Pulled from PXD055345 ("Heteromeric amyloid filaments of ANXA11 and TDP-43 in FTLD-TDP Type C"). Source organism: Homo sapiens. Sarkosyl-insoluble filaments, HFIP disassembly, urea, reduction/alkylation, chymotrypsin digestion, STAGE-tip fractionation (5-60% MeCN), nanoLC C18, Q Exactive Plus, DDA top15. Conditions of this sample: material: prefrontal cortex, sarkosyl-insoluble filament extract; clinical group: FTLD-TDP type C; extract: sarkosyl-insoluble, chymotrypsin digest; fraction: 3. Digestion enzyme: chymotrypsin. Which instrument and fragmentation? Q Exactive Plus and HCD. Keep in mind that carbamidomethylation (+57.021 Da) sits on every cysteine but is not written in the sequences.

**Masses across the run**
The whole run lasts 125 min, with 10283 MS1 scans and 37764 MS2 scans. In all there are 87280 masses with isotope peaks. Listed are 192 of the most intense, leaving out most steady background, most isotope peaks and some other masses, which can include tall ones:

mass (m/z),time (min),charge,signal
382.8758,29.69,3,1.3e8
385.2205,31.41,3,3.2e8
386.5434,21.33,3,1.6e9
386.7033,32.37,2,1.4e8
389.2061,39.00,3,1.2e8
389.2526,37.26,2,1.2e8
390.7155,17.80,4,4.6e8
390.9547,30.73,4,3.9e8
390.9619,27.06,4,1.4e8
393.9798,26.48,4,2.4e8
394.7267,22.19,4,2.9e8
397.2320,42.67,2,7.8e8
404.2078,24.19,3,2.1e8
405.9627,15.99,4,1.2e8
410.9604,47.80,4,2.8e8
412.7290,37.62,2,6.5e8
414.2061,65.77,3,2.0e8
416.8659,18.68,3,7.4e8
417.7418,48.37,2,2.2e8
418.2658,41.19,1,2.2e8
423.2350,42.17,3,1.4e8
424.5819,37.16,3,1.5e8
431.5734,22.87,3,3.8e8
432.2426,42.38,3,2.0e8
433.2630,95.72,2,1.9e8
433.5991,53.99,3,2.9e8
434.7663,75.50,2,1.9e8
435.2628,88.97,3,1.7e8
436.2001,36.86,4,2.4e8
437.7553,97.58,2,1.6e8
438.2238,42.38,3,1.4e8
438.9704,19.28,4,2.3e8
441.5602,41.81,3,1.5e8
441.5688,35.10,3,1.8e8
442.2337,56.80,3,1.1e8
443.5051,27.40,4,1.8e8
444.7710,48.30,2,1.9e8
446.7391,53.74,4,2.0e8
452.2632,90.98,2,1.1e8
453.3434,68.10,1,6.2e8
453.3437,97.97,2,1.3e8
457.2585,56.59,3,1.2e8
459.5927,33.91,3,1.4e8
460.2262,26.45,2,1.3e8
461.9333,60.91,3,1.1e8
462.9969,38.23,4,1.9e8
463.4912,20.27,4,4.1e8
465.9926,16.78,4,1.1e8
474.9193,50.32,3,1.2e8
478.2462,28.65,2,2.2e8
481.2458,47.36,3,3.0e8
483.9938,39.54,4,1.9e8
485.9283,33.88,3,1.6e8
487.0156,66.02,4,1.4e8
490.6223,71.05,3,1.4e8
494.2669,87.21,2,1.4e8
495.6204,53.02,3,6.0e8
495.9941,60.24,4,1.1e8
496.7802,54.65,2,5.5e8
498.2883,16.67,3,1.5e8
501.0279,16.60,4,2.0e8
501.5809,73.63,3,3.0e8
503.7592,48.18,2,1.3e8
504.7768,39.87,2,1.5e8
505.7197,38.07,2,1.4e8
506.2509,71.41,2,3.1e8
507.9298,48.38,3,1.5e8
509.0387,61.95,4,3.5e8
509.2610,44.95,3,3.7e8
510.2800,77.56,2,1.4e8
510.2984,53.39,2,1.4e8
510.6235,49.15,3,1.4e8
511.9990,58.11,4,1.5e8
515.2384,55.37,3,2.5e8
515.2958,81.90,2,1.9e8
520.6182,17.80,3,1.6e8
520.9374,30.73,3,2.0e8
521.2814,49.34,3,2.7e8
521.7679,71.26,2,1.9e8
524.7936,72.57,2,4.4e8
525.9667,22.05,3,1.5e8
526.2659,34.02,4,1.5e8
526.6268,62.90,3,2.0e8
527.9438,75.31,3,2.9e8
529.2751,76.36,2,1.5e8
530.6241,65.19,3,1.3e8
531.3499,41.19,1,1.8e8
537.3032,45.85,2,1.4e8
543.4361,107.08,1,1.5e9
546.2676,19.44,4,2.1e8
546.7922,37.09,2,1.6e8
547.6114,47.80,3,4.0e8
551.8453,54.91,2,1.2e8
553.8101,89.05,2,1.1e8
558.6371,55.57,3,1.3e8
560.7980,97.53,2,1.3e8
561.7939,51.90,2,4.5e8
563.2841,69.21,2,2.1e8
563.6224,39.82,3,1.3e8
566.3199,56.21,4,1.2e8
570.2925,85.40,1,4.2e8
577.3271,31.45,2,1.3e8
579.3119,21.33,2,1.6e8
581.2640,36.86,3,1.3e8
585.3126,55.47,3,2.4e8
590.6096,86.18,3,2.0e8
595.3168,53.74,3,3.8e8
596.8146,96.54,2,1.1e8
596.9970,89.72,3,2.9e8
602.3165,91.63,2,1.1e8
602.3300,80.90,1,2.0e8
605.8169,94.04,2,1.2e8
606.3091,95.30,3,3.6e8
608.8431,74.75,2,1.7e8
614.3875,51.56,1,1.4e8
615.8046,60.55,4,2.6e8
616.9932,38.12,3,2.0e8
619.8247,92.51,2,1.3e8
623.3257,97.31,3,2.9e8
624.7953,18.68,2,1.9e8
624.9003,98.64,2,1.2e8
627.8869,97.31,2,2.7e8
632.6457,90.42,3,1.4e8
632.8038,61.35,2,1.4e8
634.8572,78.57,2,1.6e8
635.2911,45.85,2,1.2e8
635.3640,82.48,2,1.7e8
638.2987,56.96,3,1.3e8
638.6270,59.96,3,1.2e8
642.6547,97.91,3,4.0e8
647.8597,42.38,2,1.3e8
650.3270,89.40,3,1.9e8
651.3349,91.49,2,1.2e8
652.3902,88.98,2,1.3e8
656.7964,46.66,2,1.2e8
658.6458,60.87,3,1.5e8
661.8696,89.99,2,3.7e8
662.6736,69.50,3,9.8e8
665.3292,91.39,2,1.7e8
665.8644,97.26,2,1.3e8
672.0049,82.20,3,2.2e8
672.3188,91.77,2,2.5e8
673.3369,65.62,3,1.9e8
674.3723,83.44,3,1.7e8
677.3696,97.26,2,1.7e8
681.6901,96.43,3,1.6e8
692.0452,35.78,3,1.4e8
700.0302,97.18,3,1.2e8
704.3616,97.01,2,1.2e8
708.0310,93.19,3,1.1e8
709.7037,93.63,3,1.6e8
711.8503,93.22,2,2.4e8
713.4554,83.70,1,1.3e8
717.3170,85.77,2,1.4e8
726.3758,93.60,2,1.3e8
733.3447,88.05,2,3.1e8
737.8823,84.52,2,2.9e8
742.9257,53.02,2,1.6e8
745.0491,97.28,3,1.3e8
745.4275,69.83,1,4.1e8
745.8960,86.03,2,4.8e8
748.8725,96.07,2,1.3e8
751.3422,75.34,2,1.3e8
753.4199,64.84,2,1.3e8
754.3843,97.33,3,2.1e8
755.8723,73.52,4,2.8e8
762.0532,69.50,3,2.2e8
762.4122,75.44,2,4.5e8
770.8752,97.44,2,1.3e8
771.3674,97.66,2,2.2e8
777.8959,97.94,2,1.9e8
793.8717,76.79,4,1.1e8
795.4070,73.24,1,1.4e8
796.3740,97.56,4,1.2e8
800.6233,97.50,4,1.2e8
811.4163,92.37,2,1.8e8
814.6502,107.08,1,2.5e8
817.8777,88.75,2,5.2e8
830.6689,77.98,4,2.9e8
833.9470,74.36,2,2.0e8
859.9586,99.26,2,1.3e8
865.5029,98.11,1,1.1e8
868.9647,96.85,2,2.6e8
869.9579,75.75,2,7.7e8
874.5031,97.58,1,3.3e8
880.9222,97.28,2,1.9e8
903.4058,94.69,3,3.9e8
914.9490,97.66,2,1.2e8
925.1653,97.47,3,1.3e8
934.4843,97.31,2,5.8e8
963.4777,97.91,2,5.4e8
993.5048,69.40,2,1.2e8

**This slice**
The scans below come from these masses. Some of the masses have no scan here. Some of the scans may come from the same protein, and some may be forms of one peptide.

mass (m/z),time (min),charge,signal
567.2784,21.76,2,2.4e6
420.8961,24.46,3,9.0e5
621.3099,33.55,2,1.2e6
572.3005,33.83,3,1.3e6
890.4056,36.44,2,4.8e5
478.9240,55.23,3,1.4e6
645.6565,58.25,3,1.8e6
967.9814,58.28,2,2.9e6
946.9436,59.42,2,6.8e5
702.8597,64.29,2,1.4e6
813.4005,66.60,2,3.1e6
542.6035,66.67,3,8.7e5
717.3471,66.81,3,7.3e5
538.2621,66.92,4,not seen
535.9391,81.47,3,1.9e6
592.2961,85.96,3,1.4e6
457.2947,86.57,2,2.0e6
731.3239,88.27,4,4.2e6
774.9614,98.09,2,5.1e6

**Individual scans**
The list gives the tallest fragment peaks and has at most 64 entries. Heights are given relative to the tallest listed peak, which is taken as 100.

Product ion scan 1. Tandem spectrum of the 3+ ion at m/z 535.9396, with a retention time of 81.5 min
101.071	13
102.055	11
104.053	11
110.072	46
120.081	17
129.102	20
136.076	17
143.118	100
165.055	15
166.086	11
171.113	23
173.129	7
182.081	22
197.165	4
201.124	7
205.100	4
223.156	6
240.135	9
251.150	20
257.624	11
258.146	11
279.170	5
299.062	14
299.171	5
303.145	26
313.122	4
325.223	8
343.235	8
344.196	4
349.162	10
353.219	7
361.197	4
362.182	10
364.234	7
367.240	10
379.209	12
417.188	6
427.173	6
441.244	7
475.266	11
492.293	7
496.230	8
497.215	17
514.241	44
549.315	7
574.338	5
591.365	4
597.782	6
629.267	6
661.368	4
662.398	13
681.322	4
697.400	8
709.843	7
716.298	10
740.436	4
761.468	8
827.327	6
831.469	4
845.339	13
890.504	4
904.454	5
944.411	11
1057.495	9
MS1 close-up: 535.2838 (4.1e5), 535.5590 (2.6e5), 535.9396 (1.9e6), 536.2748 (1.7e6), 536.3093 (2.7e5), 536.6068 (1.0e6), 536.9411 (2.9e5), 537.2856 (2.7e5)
Possible peptides:
* GLQLHLVESDPNHF (0.99)
Protein: Carnosine synthase 1 (CARNS1, A5YM72)
Peak identities:
| m/z | ion |
|---|---|
| 101.07 | immonium Q |
| 102.06 | immonium E |
| 110.07 | immonium H |
| 120.08 | immonium F |
| 143.12 | a(2) |
| 166.09 | y(1) |
| 171.11 | b(2) |
| 223.16 | int LH-CO |
| 251.15 | int LH |
| 257.62 | y(4)++ |
| 299.17 | b(3) |
| 303.15 | y(2) |
| 349.16 | int PNH |
| 364.23 | int LHL |
| 379.21 | int QLH |
| 417.19 | y(3) |
| 492.29 | int LQLH |
| 496.23 | y(4)-H2O |
| 497.22 | y(4)-NH3 |
| 514.24 | y(4) |
| 549.32 | b(5) |
| 597.78 | y(10)++ |
| 629.27 | y(5) |
| 662.40 | b(6) |
| 709.84 | y(12)-NH3++ |
| 716.30 | y(6) |
| 761.47 | b(7) |
| 827.33 | y(7)-H2O |
| 845.34 | y(7) |
| 890.50 | b(8) |
| 944.41 | y(8) |
| 1057.50 | y(9) |

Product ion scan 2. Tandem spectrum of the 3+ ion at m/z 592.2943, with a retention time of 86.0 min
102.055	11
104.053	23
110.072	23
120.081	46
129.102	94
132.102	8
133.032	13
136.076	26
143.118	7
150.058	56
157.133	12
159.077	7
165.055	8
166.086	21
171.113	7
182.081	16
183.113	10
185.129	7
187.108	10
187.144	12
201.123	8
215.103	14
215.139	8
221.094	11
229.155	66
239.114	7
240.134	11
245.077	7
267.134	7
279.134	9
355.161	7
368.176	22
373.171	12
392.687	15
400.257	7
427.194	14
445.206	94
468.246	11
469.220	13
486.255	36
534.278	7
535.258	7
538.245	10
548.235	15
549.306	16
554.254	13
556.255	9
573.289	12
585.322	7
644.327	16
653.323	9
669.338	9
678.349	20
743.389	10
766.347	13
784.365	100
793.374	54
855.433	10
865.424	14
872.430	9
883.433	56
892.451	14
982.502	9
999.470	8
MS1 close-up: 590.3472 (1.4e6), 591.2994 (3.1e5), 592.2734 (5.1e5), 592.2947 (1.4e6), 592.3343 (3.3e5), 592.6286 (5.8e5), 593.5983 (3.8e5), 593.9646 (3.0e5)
Possible peptides:
* MVHTSLDVVDEKISAM (0.99)
Protein: Trafficking protein particle complex subunit 2-like protein (TRAPPC2L, Q9UL33)
Peak identities:
| m/z | ion |
|---|---|
| 102.06 | immonium E |
| 104.05 | immonium M |
| 110.07 | immonium H |
| 150.06 | y(1) |
| 221.09 | y(2) |
| 355.16 | int DEK-H2O |
| 368.18 | b(3) |
| 373.17 | int DEK |
| 392.69 | b(7)++ |
| 400.26 | int KISA |
| 469.22 | b(4) |
| 486.26 | int DEKI |
| 538.25 | b(5)-H2O |
| 549.31 | y(5) |
| 556.26 | b(5) |
| 669.34 | b(6) |
| 678.35 | y(6) |
| 784.37 | b(7) |
| 793.37 | y(7) |
| 855.43 | a(8) |
| 865.42 | b(8)-H2O |
| 883.43 | b(8) |
| 892.45 | y(8) |
| 982.50 | b(9) |

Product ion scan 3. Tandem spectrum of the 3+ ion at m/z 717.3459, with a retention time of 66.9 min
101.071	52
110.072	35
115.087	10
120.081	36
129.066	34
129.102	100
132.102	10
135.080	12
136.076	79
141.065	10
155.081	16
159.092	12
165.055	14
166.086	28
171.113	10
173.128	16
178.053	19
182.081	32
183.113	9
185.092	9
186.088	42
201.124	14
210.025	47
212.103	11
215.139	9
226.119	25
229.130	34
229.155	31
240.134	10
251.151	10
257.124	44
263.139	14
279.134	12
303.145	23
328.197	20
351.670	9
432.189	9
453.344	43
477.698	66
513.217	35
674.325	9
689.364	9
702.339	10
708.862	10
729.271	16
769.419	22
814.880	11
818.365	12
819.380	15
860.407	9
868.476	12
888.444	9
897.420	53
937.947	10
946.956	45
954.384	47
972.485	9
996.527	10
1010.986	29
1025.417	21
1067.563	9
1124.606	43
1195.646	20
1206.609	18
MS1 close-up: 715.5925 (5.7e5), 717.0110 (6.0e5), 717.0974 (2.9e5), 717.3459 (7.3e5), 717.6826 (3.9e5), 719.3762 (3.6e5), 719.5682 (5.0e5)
Possible peptides:
* GAGAVGVRLVEDAPQCHEHF via the M+1 peak (0.99)
Protein: Carnosine synthase 1 (CARNS1, A5YM72)
Peak identities:
| m/z | ion |
|---|---|
| 101.07 | a(2) |
| 110.07 | immonium H |
| 120.08 | immonium F |
| 129.07 | b(2) |
| 166.09 | y(1) |
| 171.11 | int AV |
| 186.09 | b(3) |
| 226.12 | int PQ |
| 229.13 | a(4) |
| 257.12 | b(4) |
| 303.15 | y(2) |
| 432.19 | y(3) |
| 477.70 | y(7)++ |
| 513.22 | y(8)++ |
| 674.33 | y(18)+++ |
| 729.27 | y(5) |
| 819.38 | y(13)++ |
| 860.41 | y(14)-NH3++ |
| 897.42 | y(15)++ |
| 937.95 | y(16)-H2O++ |
| 946.96 | y(16)++ |
| 954.38 | y(7) |
| 1010.99 | y(18)++ |
| 1025.42 | y(8) |
| 1124.61 | b(12) |
| 1195.65 | b(13) |

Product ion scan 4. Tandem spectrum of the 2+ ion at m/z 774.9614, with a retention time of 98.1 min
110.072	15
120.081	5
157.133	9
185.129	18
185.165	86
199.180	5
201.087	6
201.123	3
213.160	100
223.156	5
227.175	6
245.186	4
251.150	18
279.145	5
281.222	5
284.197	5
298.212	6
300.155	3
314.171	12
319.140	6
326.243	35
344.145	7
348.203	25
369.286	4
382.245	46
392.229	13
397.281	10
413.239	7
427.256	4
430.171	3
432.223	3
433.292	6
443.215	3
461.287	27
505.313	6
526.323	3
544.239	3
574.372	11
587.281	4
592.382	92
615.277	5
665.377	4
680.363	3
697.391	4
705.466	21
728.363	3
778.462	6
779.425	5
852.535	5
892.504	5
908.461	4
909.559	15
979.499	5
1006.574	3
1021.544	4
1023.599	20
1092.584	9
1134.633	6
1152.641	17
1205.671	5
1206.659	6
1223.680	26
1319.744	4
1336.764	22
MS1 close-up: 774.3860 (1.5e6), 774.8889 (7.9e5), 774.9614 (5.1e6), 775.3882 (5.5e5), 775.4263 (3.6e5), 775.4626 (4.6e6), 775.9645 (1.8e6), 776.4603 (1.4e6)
Possible peptides:
* VILAENGFLPIHLL (0.99)
Protein: Sodium/potassium-transporting ATPase subunit alpha-1 (ATP1A1, P05023)
Peak identities:
| m/z | ion |
|---|---|
| 110.07 | immonium H |
| 120.08 | immonium F |
| 157.13 | int LA-CO |
| 185.13 | int LA |
| 185.17 | a(2) |
| 201.09 | int AE |
| 213.16 | b(2) |
| 223.16 | int IH-CO |
| 227.18 | y(2)-H2O |
| 245.19 | y(2) |
| 251.15 | int IH |
| 298.21 | int ILA |
| 314.17 | int LAE |
| 319.14 | int NGF |
| 326.24 | b(3) |
| 348.20 | int PIH |
| 369.29 | a(4) |
| 382.25 | y(3) |
| 397.28 | b(4) |
| 427.26 | int ILAE |
| 432.22 | int NGFL |
| 461.29 | int LPIH |
| 526.32 | b(5) |
| 592.38 | y(5) |
| 680.36 | b(7)-NH3 |
| 697.39 | b(7) |
| 705.47 | y(6) |
| 852.54 | y(7) |
| 909.56 | y(8) |
| 1006.57 | y(9)-NH3 |
| 1023.60 | y(9) |
| 1134.63 | y(10)-H2O |
| 1152.64 | y(10) |
| 1205.67 | y(11)-H2O |
| 1206.66 | y(11)-NH3 |
| 1223.68 | y(11) |
| 1319.74 | y(12)-NH3 |
| 1336.76 | y(12) |

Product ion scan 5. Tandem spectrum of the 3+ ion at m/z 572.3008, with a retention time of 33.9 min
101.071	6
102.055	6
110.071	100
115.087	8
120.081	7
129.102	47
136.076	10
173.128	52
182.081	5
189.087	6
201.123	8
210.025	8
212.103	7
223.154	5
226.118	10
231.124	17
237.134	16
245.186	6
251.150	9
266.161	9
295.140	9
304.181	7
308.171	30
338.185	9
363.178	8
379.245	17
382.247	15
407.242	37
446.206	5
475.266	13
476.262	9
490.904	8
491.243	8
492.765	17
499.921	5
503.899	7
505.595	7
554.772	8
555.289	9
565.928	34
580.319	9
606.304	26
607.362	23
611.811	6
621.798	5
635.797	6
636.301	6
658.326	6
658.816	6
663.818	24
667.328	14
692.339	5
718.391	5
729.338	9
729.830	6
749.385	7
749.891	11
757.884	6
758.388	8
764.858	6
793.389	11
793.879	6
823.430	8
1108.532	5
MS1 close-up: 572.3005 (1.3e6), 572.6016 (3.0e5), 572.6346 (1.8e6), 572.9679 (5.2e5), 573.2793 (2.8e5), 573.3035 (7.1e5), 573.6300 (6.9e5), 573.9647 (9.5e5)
Possible peptides:
* SIHKNPNTSEPQHLL (0.99)
Protein: Sodium/potassium-transporting ATPase subunit alpha-1 (ATP1A1, P05023)
Peak identities:
| m/z | ion |
|---|---|
| 101.07 | immonium Q |
| 102.06 | immonium E |
| 110.07 | immonium H |
| 173.13 | a(2) |
| 201.12 | b(2) |
| 245.19 | y(2) |
| 304.18 | y(5)++ |
| 338.19 | b(3) |
| 363.18 | int PQH |
| 379.25 | int IHK |
| 382.25 | y(3) |
| 476.26 | int PQHL |
| 505.60 | y(13)+++ |
| 554.77 | b(10)++ |
| 580.32 | b(5) |
| 658.33 | b(12)-H2O++ |
| 658.82 | b(12)-NH3++ |
| 667.33 | b(12)++ |
| 718.39 | y(6)-H2O |
| 757.88 | y(13)++ |
| 758.39 | y(13)++ isotope |
| 823.43 | y(7) |
| 1108.53 | b(10) |

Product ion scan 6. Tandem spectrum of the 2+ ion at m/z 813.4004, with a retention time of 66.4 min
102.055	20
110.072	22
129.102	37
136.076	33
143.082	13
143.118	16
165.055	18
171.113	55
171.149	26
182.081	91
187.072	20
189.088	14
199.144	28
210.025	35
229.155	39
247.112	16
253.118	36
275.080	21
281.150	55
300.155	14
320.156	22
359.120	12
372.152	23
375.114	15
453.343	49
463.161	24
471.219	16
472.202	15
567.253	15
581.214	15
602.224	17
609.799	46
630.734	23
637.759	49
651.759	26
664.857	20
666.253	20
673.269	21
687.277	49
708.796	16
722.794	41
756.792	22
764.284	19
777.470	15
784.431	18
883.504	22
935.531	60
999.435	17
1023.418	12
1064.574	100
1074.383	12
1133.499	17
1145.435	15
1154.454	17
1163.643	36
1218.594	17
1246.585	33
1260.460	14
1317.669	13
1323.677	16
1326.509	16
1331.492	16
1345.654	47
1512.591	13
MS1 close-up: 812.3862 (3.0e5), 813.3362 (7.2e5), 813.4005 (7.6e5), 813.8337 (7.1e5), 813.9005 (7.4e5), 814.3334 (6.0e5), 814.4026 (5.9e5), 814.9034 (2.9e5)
Possible peptides:
* STNCVEGTARGIVVY (0.99)
Protein: Sodium/potassium-transporting ATPase subunit alpha-1 (ATP1A1, P05023)
Peak identities:
| m/z | ion |
|---|---|
| 102.06 | immonium E |
| 136.08 | immonium Y |
| 182.08 | y(1) |
| 189.09 | b(2) |
| 281.15 | y(2) |
| 463.16 | b(4) |
| 567.25 | b(11)++ |
| 935.53 | y(9) |
| 1064.57 | y(10) |
| 1133.50 | b(11) |
| 1163.64 | y(11) |
| 1218.59 | a(12) |
| 1246.59 | b(12) |
| 1323.68 | y(12) |
| 1345.65 | b(13) |

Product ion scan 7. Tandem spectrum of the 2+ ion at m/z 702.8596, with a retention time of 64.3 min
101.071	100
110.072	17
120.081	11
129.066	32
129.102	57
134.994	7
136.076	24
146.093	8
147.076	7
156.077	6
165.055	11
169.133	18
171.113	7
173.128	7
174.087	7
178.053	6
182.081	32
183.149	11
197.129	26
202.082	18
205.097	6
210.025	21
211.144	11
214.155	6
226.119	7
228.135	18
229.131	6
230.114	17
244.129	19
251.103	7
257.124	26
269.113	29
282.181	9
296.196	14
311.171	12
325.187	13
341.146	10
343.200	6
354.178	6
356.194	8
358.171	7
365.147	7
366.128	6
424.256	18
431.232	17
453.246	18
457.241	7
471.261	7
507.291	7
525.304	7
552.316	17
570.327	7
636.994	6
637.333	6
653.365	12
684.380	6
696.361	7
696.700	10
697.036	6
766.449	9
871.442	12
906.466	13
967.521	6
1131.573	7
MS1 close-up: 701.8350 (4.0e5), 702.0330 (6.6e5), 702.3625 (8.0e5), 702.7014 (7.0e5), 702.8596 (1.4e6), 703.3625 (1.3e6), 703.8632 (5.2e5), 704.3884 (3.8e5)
Possible peptides:
* GAQPVVQTQLNSY (0.70)
* PVVQTQLNSYGAQ (0.30)
More than one peptide fits the precursor and some of the fragments.
Protein: RNA-binding protein 14 (RBM14, Q96PK6), if the peptide is right
Peak identities, assuming the first:
| m/z | ion |
|---|---|
| 101.07 | a(2) |
| 129.07 | b(2) |
| 136.08 | immonium Y |
| 182.08 | y(1) |
| 229.13 | a(3) |
| 251.10 | y(2)-H2O |
| 257.12 | b(3) |
| 269.11 | y(2) |
| 296.20 | int PVV |
| 325.19 | int QPV |
| 343.20 | int TQL |
| 354.18 | b(4) |
| 356.19 | int QLN |
| 358.17 | int QTQ |
| 365.15 | y(3)-H2O |
| 366.13 | y(3)-NH3 |
| 424.26 | int QPVV |
| 453.25 | b(5) |
| 457.24 | int VQTQ |
| 525.30 | int PVVQT |
| 552.32 | b(6) |
| 653.37 | int PVVQTQ |
| 1131.57 | y(10)-NH3 |

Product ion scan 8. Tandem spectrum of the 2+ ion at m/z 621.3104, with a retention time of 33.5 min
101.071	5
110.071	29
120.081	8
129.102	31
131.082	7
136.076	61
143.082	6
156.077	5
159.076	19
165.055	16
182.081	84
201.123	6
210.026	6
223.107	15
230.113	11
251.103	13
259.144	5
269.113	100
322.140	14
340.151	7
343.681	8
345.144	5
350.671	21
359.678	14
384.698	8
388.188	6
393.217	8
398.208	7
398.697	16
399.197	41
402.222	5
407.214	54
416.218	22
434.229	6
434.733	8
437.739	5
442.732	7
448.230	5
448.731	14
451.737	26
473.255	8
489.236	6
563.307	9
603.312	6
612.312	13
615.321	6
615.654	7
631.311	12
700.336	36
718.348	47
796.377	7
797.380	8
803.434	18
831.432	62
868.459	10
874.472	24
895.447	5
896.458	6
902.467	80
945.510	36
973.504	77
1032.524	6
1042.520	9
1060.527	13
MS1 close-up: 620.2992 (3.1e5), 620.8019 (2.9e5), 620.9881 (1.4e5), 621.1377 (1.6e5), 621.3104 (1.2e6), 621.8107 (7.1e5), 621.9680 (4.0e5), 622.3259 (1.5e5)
Possible peptides:
* RTQSSASLAASY (0.99)
Protein: RNA-binding protein 14 (RBM14, Q96PK6)
Peak identities:
| m/z | ion |
|---|---|
| 101.07 | immonium Q |
| 131.08 | int SA-CO |
| 136.08 | immonium Y |
| 143.08 | int AA |
| 159.08 | int SA |
| 182.08 | y(1) |
| 201.12 | int SL |
| 230.11 | int TQ |
| 251.10 | y(2)-H2O |
| 269.11 | y(2) |
| 322.14 | y(3)-H2O |
| 340.15 | y(3) |
| 350.67 | b(7)-H2O++ |
| 359.68 | b(7)++ |
| 407.21 | b(8)-H2O++ |
| 416.22 | b(8)++ |
| 442.73 | b(9)-H2O++ |
| 451.74 | b(9)++ |
| 612.31 | parent-H2O++ |
| 631.31 | b(6) |
| 700.34 | b(7)-H2O |
| 718.35 | b(7) |
| 803.43 | a(8) |
| 831.43 | b(8) |
| 874.47 | a(9) |
| 902.47 | b(9) |
| 945.51 | a(10) |
| 973.50 | b(10) |
| 1042.52 | b(11)-H2O |
| 1060.53 | b(11) |

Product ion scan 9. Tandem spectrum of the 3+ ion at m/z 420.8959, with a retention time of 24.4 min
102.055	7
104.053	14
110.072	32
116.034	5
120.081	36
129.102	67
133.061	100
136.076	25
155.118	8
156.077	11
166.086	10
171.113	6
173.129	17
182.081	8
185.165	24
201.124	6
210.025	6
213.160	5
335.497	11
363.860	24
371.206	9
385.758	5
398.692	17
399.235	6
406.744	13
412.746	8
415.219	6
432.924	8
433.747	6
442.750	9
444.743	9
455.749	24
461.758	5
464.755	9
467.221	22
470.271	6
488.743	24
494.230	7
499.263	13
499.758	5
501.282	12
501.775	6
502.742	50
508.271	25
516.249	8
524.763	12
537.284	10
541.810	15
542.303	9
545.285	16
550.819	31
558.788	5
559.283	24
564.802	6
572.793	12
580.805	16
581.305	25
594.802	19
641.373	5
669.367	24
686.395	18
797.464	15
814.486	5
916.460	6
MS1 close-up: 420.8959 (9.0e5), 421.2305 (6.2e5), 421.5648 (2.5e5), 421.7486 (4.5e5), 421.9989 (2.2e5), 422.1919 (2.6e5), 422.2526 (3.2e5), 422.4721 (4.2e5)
Possible peptides:
* VIRNGEKMSIN (0.99)
Protein: Sodium/potassium-transporting ATPase subunit alpha-1 (ATP1A1, P05023)
Peak identities:
| m/z | ion |
|---|---|
| 102.06 | immonium E |
| 104.05 | immonium M |
| 116.03 | y(1)-NH3 |
| 133.06 | y(1) |
| 185.17 | a(2) |
| 213.16 | b(2) |
| 399.24 | b(7)++ |
| 415.22 | parent-NH3+++ |
| 455.75 | b(8)-H2O++ |
| 464.76 | b(8)++ |
| 499.26 | b(9)-H2O++ |
| 499.76 | b(9)-NH3++ |
| 508.27 | b(9)++ |
| 516.25 | y(9)-NH3++ |
| 524.76 | y(9)++ |
| 572.79 | y(10)-NH3++ |
| 581.31 | y(10)++ |
| 641.37 | a(6) |
| 669.37 | b(6) |
| 797.46 | b(7) |

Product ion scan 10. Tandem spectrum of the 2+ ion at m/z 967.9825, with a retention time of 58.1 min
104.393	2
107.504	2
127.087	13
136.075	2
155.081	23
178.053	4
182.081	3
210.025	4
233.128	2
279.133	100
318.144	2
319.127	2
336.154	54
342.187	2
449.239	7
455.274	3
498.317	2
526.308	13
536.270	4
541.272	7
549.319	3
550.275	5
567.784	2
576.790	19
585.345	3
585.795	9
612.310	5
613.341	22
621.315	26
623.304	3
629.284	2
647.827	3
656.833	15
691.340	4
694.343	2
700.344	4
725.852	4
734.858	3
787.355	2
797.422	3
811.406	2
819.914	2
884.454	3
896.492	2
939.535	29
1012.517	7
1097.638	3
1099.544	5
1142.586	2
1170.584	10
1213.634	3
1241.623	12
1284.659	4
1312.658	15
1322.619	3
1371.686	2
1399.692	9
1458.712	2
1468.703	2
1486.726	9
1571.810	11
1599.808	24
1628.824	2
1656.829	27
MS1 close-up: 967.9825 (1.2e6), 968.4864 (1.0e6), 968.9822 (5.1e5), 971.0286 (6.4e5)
Possible peptides:
* RGQLASPSSQSAAASSLGPY (0.99)
Protein: RNA-binding protein 14 (RBM14, Q96PK6)
Peak identities:
| m/z | ion |
|---|---|
| 127.09 | int GP-CO |
| 136.08 | immonium Y |
| 155.08 | int GP |
| 182.08 | y(1) |
| 279.13 | y(2) |
| 318.14 | y(3)-H2O |
| 336.15 | y(3) |
| 342.19 | b(3) |
| 449.24 | y(4) |
| 455.27 | b(4) |
| 498.32 | a(5) |
| 526.31 | b(5) |
| 536.27 | y(5) |
| 541.27 | b(11)-H2O++ |
| 550.28 | b(11)++ |
| 576.79 | b(12)-H2O++ |
| 585.35 | a(6) |
| 585.80 | b(12)++ |
| 612.31 | b(13)-H2O++ |
| 613.34 | b(6) |
| 621.32 | b(13)++ |
| 623.30 | y(6) |
| 647.83 | b(14)-H2O++ |
| 656.83 | b(14)++ |
| 691.34 | b(15)-H2O++ |
| 694.34 | y(7) |
| 700.34 | b(15)++ |
| 734.86 | b(16)-H2O++ |
| 797.42 | b(8) |
| 819.91 | b(18)-H2O++ |
| 884.45 | b(9) |
| 1012.52 | b(10) |
| 1099.54 | b(11) |
| 1142.59 | a(12) |
| 1170.58 | b(12) |
| 1213.63 | a(13) |
| 1241.62 | b(13) |
| 1284.66 | a(14) |
| 1312.66 | b(14) |
| 1322.62 | y(14) |
| 1371.69 | a(15) |
| 1399.69 | b(15) |
| 1468.70 | b(16)-H2O |
| 1486.73 | b(16) |
| 1571.81 | a(17) |
| 1599.81 | b(17) |
| 1628.82 | a(18) |
| 1656.83 | b(18) |

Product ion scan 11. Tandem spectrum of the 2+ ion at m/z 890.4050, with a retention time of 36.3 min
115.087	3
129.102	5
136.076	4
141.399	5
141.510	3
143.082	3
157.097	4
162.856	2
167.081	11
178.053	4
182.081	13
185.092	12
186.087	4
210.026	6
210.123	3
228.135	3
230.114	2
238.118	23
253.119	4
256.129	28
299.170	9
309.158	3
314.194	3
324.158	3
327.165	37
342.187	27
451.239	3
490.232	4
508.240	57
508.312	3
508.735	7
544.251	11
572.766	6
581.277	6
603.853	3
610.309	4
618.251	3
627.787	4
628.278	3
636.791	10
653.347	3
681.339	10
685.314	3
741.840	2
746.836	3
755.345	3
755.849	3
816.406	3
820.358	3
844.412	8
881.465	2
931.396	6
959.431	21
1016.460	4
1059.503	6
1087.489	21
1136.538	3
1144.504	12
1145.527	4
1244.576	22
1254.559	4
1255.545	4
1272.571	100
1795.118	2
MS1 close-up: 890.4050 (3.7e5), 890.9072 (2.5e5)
Possible peptides:
* RGQPGNAYDGAGQPSAAY (0.99)
Protein: RNA-binding protein 14 (RBM14, Q96PK6)
Peak identities:
| m/z | ion |
|---|---|
| 115.09 | int AA-CO |
| 136.08 | immonium Y |
| 143.08 | int AA |
| 157.10 | int PS-CO |
| 167.08 | int PS-H2O |
| 182.08 | y(1) |
| 185.09 | int PS |
| 186.09 | int GQ |
| 230.11 | int SAA |
| 238.12 | int PSA-H2O |
| 253.12 | y(2) |
| 256.13 | int PSA |
| 314.19 | a(3) |
| 324.16 | y(3) |
| 327.17 | int PSAA |
| 342.19 | b(3) |
| 490.23 | y(5)-H2O |
| 508.24 | y(5) |
| 508.74 | b(10)++ |
| 544.25 | b(11)++ |
| 572.77 | b(12)++ |
| 610.31 | b(6) |
| 618.25 | int PGNAYD |
| 627.79 | b(13)-H2O++ |
| 628.28 | b(13)-NH3++ |
| 636.79 | b(13)++ |
| 653.35 | a(7) |
| 681.34 | b(7) |
| 685.31 | b(14)++ |
| 755.35 | b(16)-H2O++ |
| 755.85 | b(16)-NH3++ |
| 844.41 | b(8) |
| 959.43 | b(9) |
| 1016.46 | b(10) |
| 1059.50 | a(11) |
| 1087.49 | b(11) |
| 1144.50 | b(12) |
| 1244.58 | a(13) |
| 1254.56 | b(13)-H2O |
| 1255.55 | b(13)-NH3 |
| 1272.57 | b(13) |

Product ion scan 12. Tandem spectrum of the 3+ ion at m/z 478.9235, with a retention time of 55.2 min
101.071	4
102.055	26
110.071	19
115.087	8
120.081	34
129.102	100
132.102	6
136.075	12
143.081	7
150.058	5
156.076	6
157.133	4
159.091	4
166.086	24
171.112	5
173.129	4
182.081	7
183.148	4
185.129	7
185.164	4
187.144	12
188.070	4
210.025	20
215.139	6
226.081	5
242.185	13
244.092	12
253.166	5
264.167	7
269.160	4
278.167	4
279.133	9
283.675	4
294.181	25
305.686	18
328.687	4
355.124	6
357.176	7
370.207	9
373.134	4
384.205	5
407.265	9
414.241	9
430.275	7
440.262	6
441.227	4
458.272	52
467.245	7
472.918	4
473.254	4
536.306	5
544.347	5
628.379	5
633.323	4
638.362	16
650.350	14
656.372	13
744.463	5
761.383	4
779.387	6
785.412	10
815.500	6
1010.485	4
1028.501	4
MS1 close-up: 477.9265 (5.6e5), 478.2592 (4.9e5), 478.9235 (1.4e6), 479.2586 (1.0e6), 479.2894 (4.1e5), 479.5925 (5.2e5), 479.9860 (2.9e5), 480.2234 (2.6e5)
Possible peptides:
* IRSTPTENELKF (0.99)
Protein: Trafficking protein particle complex subunit 2-like protein (TRAPPC2L, Q9UL33)
Peak identities:
| m/z | ion |
|---|---|
| 102.06 | immonium E |
| 120.08 | immonium F |
| 166.09 | y(1) |
| 253.17 | b(2)-NH3 |
| 269.16 | b(5)-H2O++ |
| 278.17 | b(5)++ |
| 294.18 | y(2) |
| 328.69 | b(6)++ |
| 355.12 | int ENE-H2O |
| 357.18 | int NEL |
| 373.13 | int ENE |
| 384.21 | b(7)-H2O++ |
| 407.27 | y(3) |
| 430.28 | a(4) |
| 440.26 | b(4)-H2O |
| 441.23 | b(8)-H2O++ |
| 458.27 | b(4) |
| 472.92 | parent-H2O+++ |
| 473.25 | parent-H2O+++ isotope |
| 536.31 | y(4) |
| 628.38 | a(6) |
| 633.32 | y(5)-NH3 |
| 638.36 | b(6)-H2O |
| 650.35 | y(5) |
| 656.37 | b(6) |
| 761.38 | y(6)-H2O |
| 779.39 | y(6) |
| 785.41 | b(7) |
| 1010.49 | b(9)-H2O |
| 1028.50 | b(9) |

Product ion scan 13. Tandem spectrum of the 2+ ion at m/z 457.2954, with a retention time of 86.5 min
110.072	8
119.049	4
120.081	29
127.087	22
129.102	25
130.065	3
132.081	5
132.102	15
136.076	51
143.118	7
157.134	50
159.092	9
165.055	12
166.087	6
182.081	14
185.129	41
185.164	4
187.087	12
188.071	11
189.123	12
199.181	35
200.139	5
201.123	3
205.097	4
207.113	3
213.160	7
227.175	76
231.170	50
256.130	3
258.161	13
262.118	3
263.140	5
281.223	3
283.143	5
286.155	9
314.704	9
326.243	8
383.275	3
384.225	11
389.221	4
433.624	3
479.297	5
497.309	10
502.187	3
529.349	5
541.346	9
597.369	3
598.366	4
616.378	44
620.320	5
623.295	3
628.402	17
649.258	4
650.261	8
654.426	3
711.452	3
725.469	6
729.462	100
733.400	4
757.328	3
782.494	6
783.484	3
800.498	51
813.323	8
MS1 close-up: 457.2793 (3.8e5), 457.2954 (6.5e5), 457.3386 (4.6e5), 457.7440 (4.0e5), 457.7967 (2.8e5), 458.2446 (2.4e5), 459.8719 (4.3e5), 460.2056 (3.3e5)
Possible peptides:
* LALSRIAGL (0.99)
Protein: Sodium/potassium-transporting ATPase subunit alpha-1 (ATP1A1, P05023)
Peak identities:
| m/z | ion |
|---|---|
| 132.10 | y(1) |
| 157.13 | a(2) |
| 185.13 | b(2) |
| 189.12 | y(2) |
| 529.35 | y(5) |
| 541.35 | b(5) |
| 598.37 | y(6)-H2O |
| 616.38 | y(6) |
| 654.43 | b(6) |
| 711.45 | y(7)-H2O |
| 725.47 | b(7) |
| 729.46 | y(7) |
| 782.49 | b(8) |
| 800.50 | y(8) |

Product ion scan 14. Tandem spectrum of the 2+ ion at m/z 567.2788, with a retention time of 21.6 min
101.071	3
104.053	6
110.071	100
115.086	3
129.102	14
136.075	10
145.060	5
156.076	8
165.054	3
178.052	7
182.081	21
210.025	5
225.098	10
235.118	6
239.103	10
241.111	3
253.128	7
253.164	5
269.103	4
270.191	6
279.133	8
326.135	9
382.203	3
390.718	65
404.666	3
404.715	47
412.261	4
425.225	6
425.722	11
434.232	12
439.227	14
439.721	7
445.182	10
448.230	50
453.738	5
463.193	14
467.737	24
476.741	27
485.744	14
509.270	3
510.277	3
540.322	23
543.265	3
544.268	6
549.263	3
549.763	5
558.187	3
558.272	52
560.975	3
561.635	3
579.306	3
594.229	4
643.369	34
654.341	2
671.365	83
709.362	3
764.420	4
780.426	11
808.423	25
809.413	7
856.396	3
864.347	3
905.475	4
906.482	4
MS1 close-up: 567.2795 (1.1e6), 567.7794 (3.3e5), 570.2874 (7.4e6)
Possible peptides:
* LRAAQMHSGY (0.99)
Protein: RNA-binding protein 14 (RBM14, Q96PK6)
Peak identities:
| m/z | ion |
|---|---|
| 101.07 | immonium Q |
| 104.05 | immonium M |
| 110.07 | immonium H |
| 136.08 | immonium Y |
| 145.06 | int SG |
| 182.08 | y(1) |
| 225.10 | int HS |
| 239.10 | y(2) |
| 241.11 | int MH-CO |
| 253.16 | b(2)-NH3 |
| 269.10 | int MH |
| 270.19 | b(2) |
| 326.14 | y(3) |
| 404.72 | b(7)++ |
| 412.26 | b(4) |
| 439.23 | b(8)-H2O++ |
| 439.72 | b(8)-NH3++ |
| 445.18 | y(4)-H2O |
| 448.23 | b(8)++ |
| 463.19 | y(4) |
| 467.74 | b(9)-H2O++ |
| 476.74 | b(9)++ |
| 540.32 | b(5) |
| 558.27 | parent-H2O++ |
| 594.23 | y(5) |
| 643.37 | a(6) |
| 654.34 | b(6)-NH3 |
| 671.37 | b(6) |
| 780.43 | a(7) |
| 808.42 | b(7) |

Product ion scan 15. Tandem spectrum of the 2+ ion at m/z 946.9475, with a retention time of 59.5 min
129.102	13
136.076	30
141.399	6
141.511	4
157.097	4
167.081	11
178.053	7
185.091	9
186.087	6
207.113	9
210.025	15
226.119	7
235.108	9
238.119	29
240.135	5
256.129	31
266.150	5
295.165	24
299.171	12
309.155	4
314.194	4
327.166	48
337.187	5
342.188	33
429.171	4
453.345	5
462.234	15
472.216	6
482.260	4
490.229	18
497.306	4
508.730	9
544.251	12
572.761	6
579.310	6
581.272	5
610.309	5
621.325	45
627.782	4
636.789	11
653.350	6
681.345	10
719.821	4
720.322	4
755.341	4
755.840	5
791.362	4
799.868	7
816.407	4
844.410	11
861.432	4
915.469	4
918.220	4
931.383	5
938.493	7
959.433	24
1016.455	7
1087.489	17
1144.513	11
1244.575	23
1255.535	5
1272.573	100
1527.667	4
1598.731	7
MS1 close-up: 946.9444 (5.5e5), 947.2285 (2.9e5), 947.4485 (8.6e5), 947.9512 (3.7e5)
Compared with scan 11, the neutral mass is about 113.09 Da heavier. The peaks in common include that scan's b(10), b(10)++, b(11), b(11)++, b(12), b(12)++, b(13) and b(13)++. Shifted by that mass: that scan's y(1) to 295.17 (y(2) here), y(5) to 621.33 (y(6) here).
Possible peptides:
* RGQPGNAYDGAGQPSAAYL (0.99)
Protein: RNA-binding protein 14 (RBM14, Q96PK6)
Peak identities:
| m/z | ion |
|---|---|
| 136.08 | immonium Y |
| 157.10 | int PS-CO |
| 167.08 | int PS-H2O |
| 185.09 | int PS |
| 186.09 | int GQ |
| 207.11 | int AY-CO |
| 226.12 | int QP |
| 235.11 | int AY |
| 238.12 | int PSA-H2O |
| 256.13 | int PSA |
| 295.17 | y(2) |
| 314.19 | a(3) |
| 327.17 | int PSAA |
| 342.19 | b(3) |
| 490.23 | int PSAAY |
| 508.73 | b(10)++ |
| 544.25 | b(11)++ |
| 572.76 | b(12)++ |
| 610.31 | b(6) |
| 621.33 | y(6) |
| 627.78 | b(13)-H2O++ |
| 636.79 | b(13)++ |
| 653.35 | a(7) |
| 681.35 | b(7) |
| 719.82 | b(15)-H2O++ |
| 720.32 | b(15)-NH3++ |
| 755.34 | b(16)-H2O++ |
| 755.84 | b(16)-NH3++ |
| 791.36 | b(17)-NH3++ |
| 799.87 | b(17)++ |
| 816.41 | a(8) |
| 844.41 | b(8) |
| 959.43 | b(9) |
| 1016.46 | b(10) |
| 1087.49 | b(11) |
| 1144.51 | b(12) |
| 1244.58 | a(13) |
| 1255.54 | b(13)-NH3 |
| 1272.57 | b(13) |
| 1598.73 | b(17) |

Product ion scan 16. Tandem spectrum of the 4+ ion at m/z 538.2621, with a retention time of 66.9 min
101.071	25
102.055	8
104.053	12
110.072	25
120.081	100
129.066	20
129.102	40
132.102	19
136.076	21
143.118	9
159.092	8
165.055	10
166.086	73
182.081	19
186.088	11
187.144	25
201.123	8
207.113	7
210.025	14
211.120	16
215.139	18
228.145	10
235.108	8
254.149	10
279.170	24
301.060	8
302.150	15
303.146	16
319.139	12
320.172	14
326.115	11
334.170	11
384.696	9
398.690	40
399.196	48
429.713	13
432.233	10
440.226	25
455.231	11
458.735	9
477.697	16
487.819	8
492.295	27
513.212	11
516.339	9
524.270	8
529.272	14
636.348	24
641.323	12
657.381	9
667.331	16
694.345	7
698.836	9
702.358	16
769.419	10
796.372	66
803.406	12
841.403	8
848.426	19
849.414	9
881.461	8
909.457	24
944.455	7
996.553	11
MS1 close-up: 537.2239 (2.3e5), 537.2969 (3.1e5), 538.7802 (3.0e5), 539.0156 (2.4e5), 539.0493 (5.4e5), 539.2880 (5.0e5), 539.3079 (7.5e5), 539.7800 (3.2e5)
Possible peptides:
* GAGAVGVRLVEDAPQCHEHF via the M+1 peak (0.90)
Protein: Carnosine synthase 1 (CARNS1, A5YM72)
Peak identities:
| m/z | ion |
|---|---|
| 101.07 | a(2) |
| 102.06 | immonium E |
| 110.07 | immonium H |
| 120.08 | immonium F |
| 129.07 | b(2) |
| 166.09 | y(1) |
| 186.09 | b(3) |
| 303.15 | y(2) |
| 477.70 | y(7)++ |
| 513.21 | y(8)++ |

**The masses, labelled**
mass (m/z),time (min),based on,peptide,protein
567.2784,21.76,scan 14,LRAAQMHSGY,RBM14
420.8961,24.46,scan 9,VIRNGEKMSIN,ATP1A1
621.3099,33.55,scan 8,RTQSSASLAASY,RBM14
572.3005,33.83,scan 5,SIHKNPNTSEPQHLL,ATP1A1
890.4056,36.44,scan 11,RGQPGNAYDGAGQPSAAY,RBM14
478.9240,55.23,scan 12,IRSTPTENELKF,TRAPPC2L
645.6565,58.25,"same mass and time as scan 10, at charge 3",RGQLASPSSQSAAASSLGPY,RBM14
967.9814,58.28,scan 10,RGQLASPSSQSAAASSLGPY,RBM14
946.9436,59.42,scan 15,RGQPGNAYDGAGQPSAAYL,RBM14
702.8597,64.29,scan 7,GAQPVVQTQLNSY (uncertain),"RBM14, if the peptide is right"
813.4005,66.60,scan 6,STNCVEGTARGIVVY,ATP1A1
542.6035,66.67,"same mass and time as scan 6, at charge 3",STNCVEGTARGIVVY,ATP1A1
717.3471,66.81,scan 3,GAGAVGVRLVEDAPQCHEHF via the M+1 peak,CARNS1
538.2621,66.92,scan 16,GAGAVGVRLVEDAPQCHEHF via the M+1 peak,CARNS1
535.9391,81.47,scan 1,GLQLHLVESDPNHF,CARNS1
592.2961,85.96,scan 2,MVHTSLDVVDEKISAM,TRAPPC2L
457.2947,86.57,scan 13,LALSRIAGL,ATP1A1
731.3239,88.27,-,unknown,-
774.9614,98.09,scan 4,VILAENGFLPIHLL,ATP1A1

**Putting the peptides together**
- Scans 1, 3 and 16: 2 peptides of Carnosine synthase 1 (CARNS1, A5YM72). These scans cover residues 417-430 and 556-575 of its 827 residues.
- Scans 2 and 12: 2 peptides of Trafficking protein particle complex subunit 2-like protein (TRAPPC2L, Q9UL33). These scans cover residues 17-28 and 31-46 of its 140 residues.
- Scans 4, 5, 6, 9 and 13: 5 peptides of Sodium/potassium-transporting ATPase subunit alpha-1 (ATP1A1, P05023). These scans cover residues 171-181, 246-260, 419-427, 491-505 and 871-884 of its 1023 residues.
- Scans 8, 10, 11, 14 and 15: 5 peptides of RNA-binding protein 14 (RBM14, Q96PK6). These scans cover residues 286-305, 517-528, 541-559 and 656-665 of its 669 residues. Scan 7 may belong here too.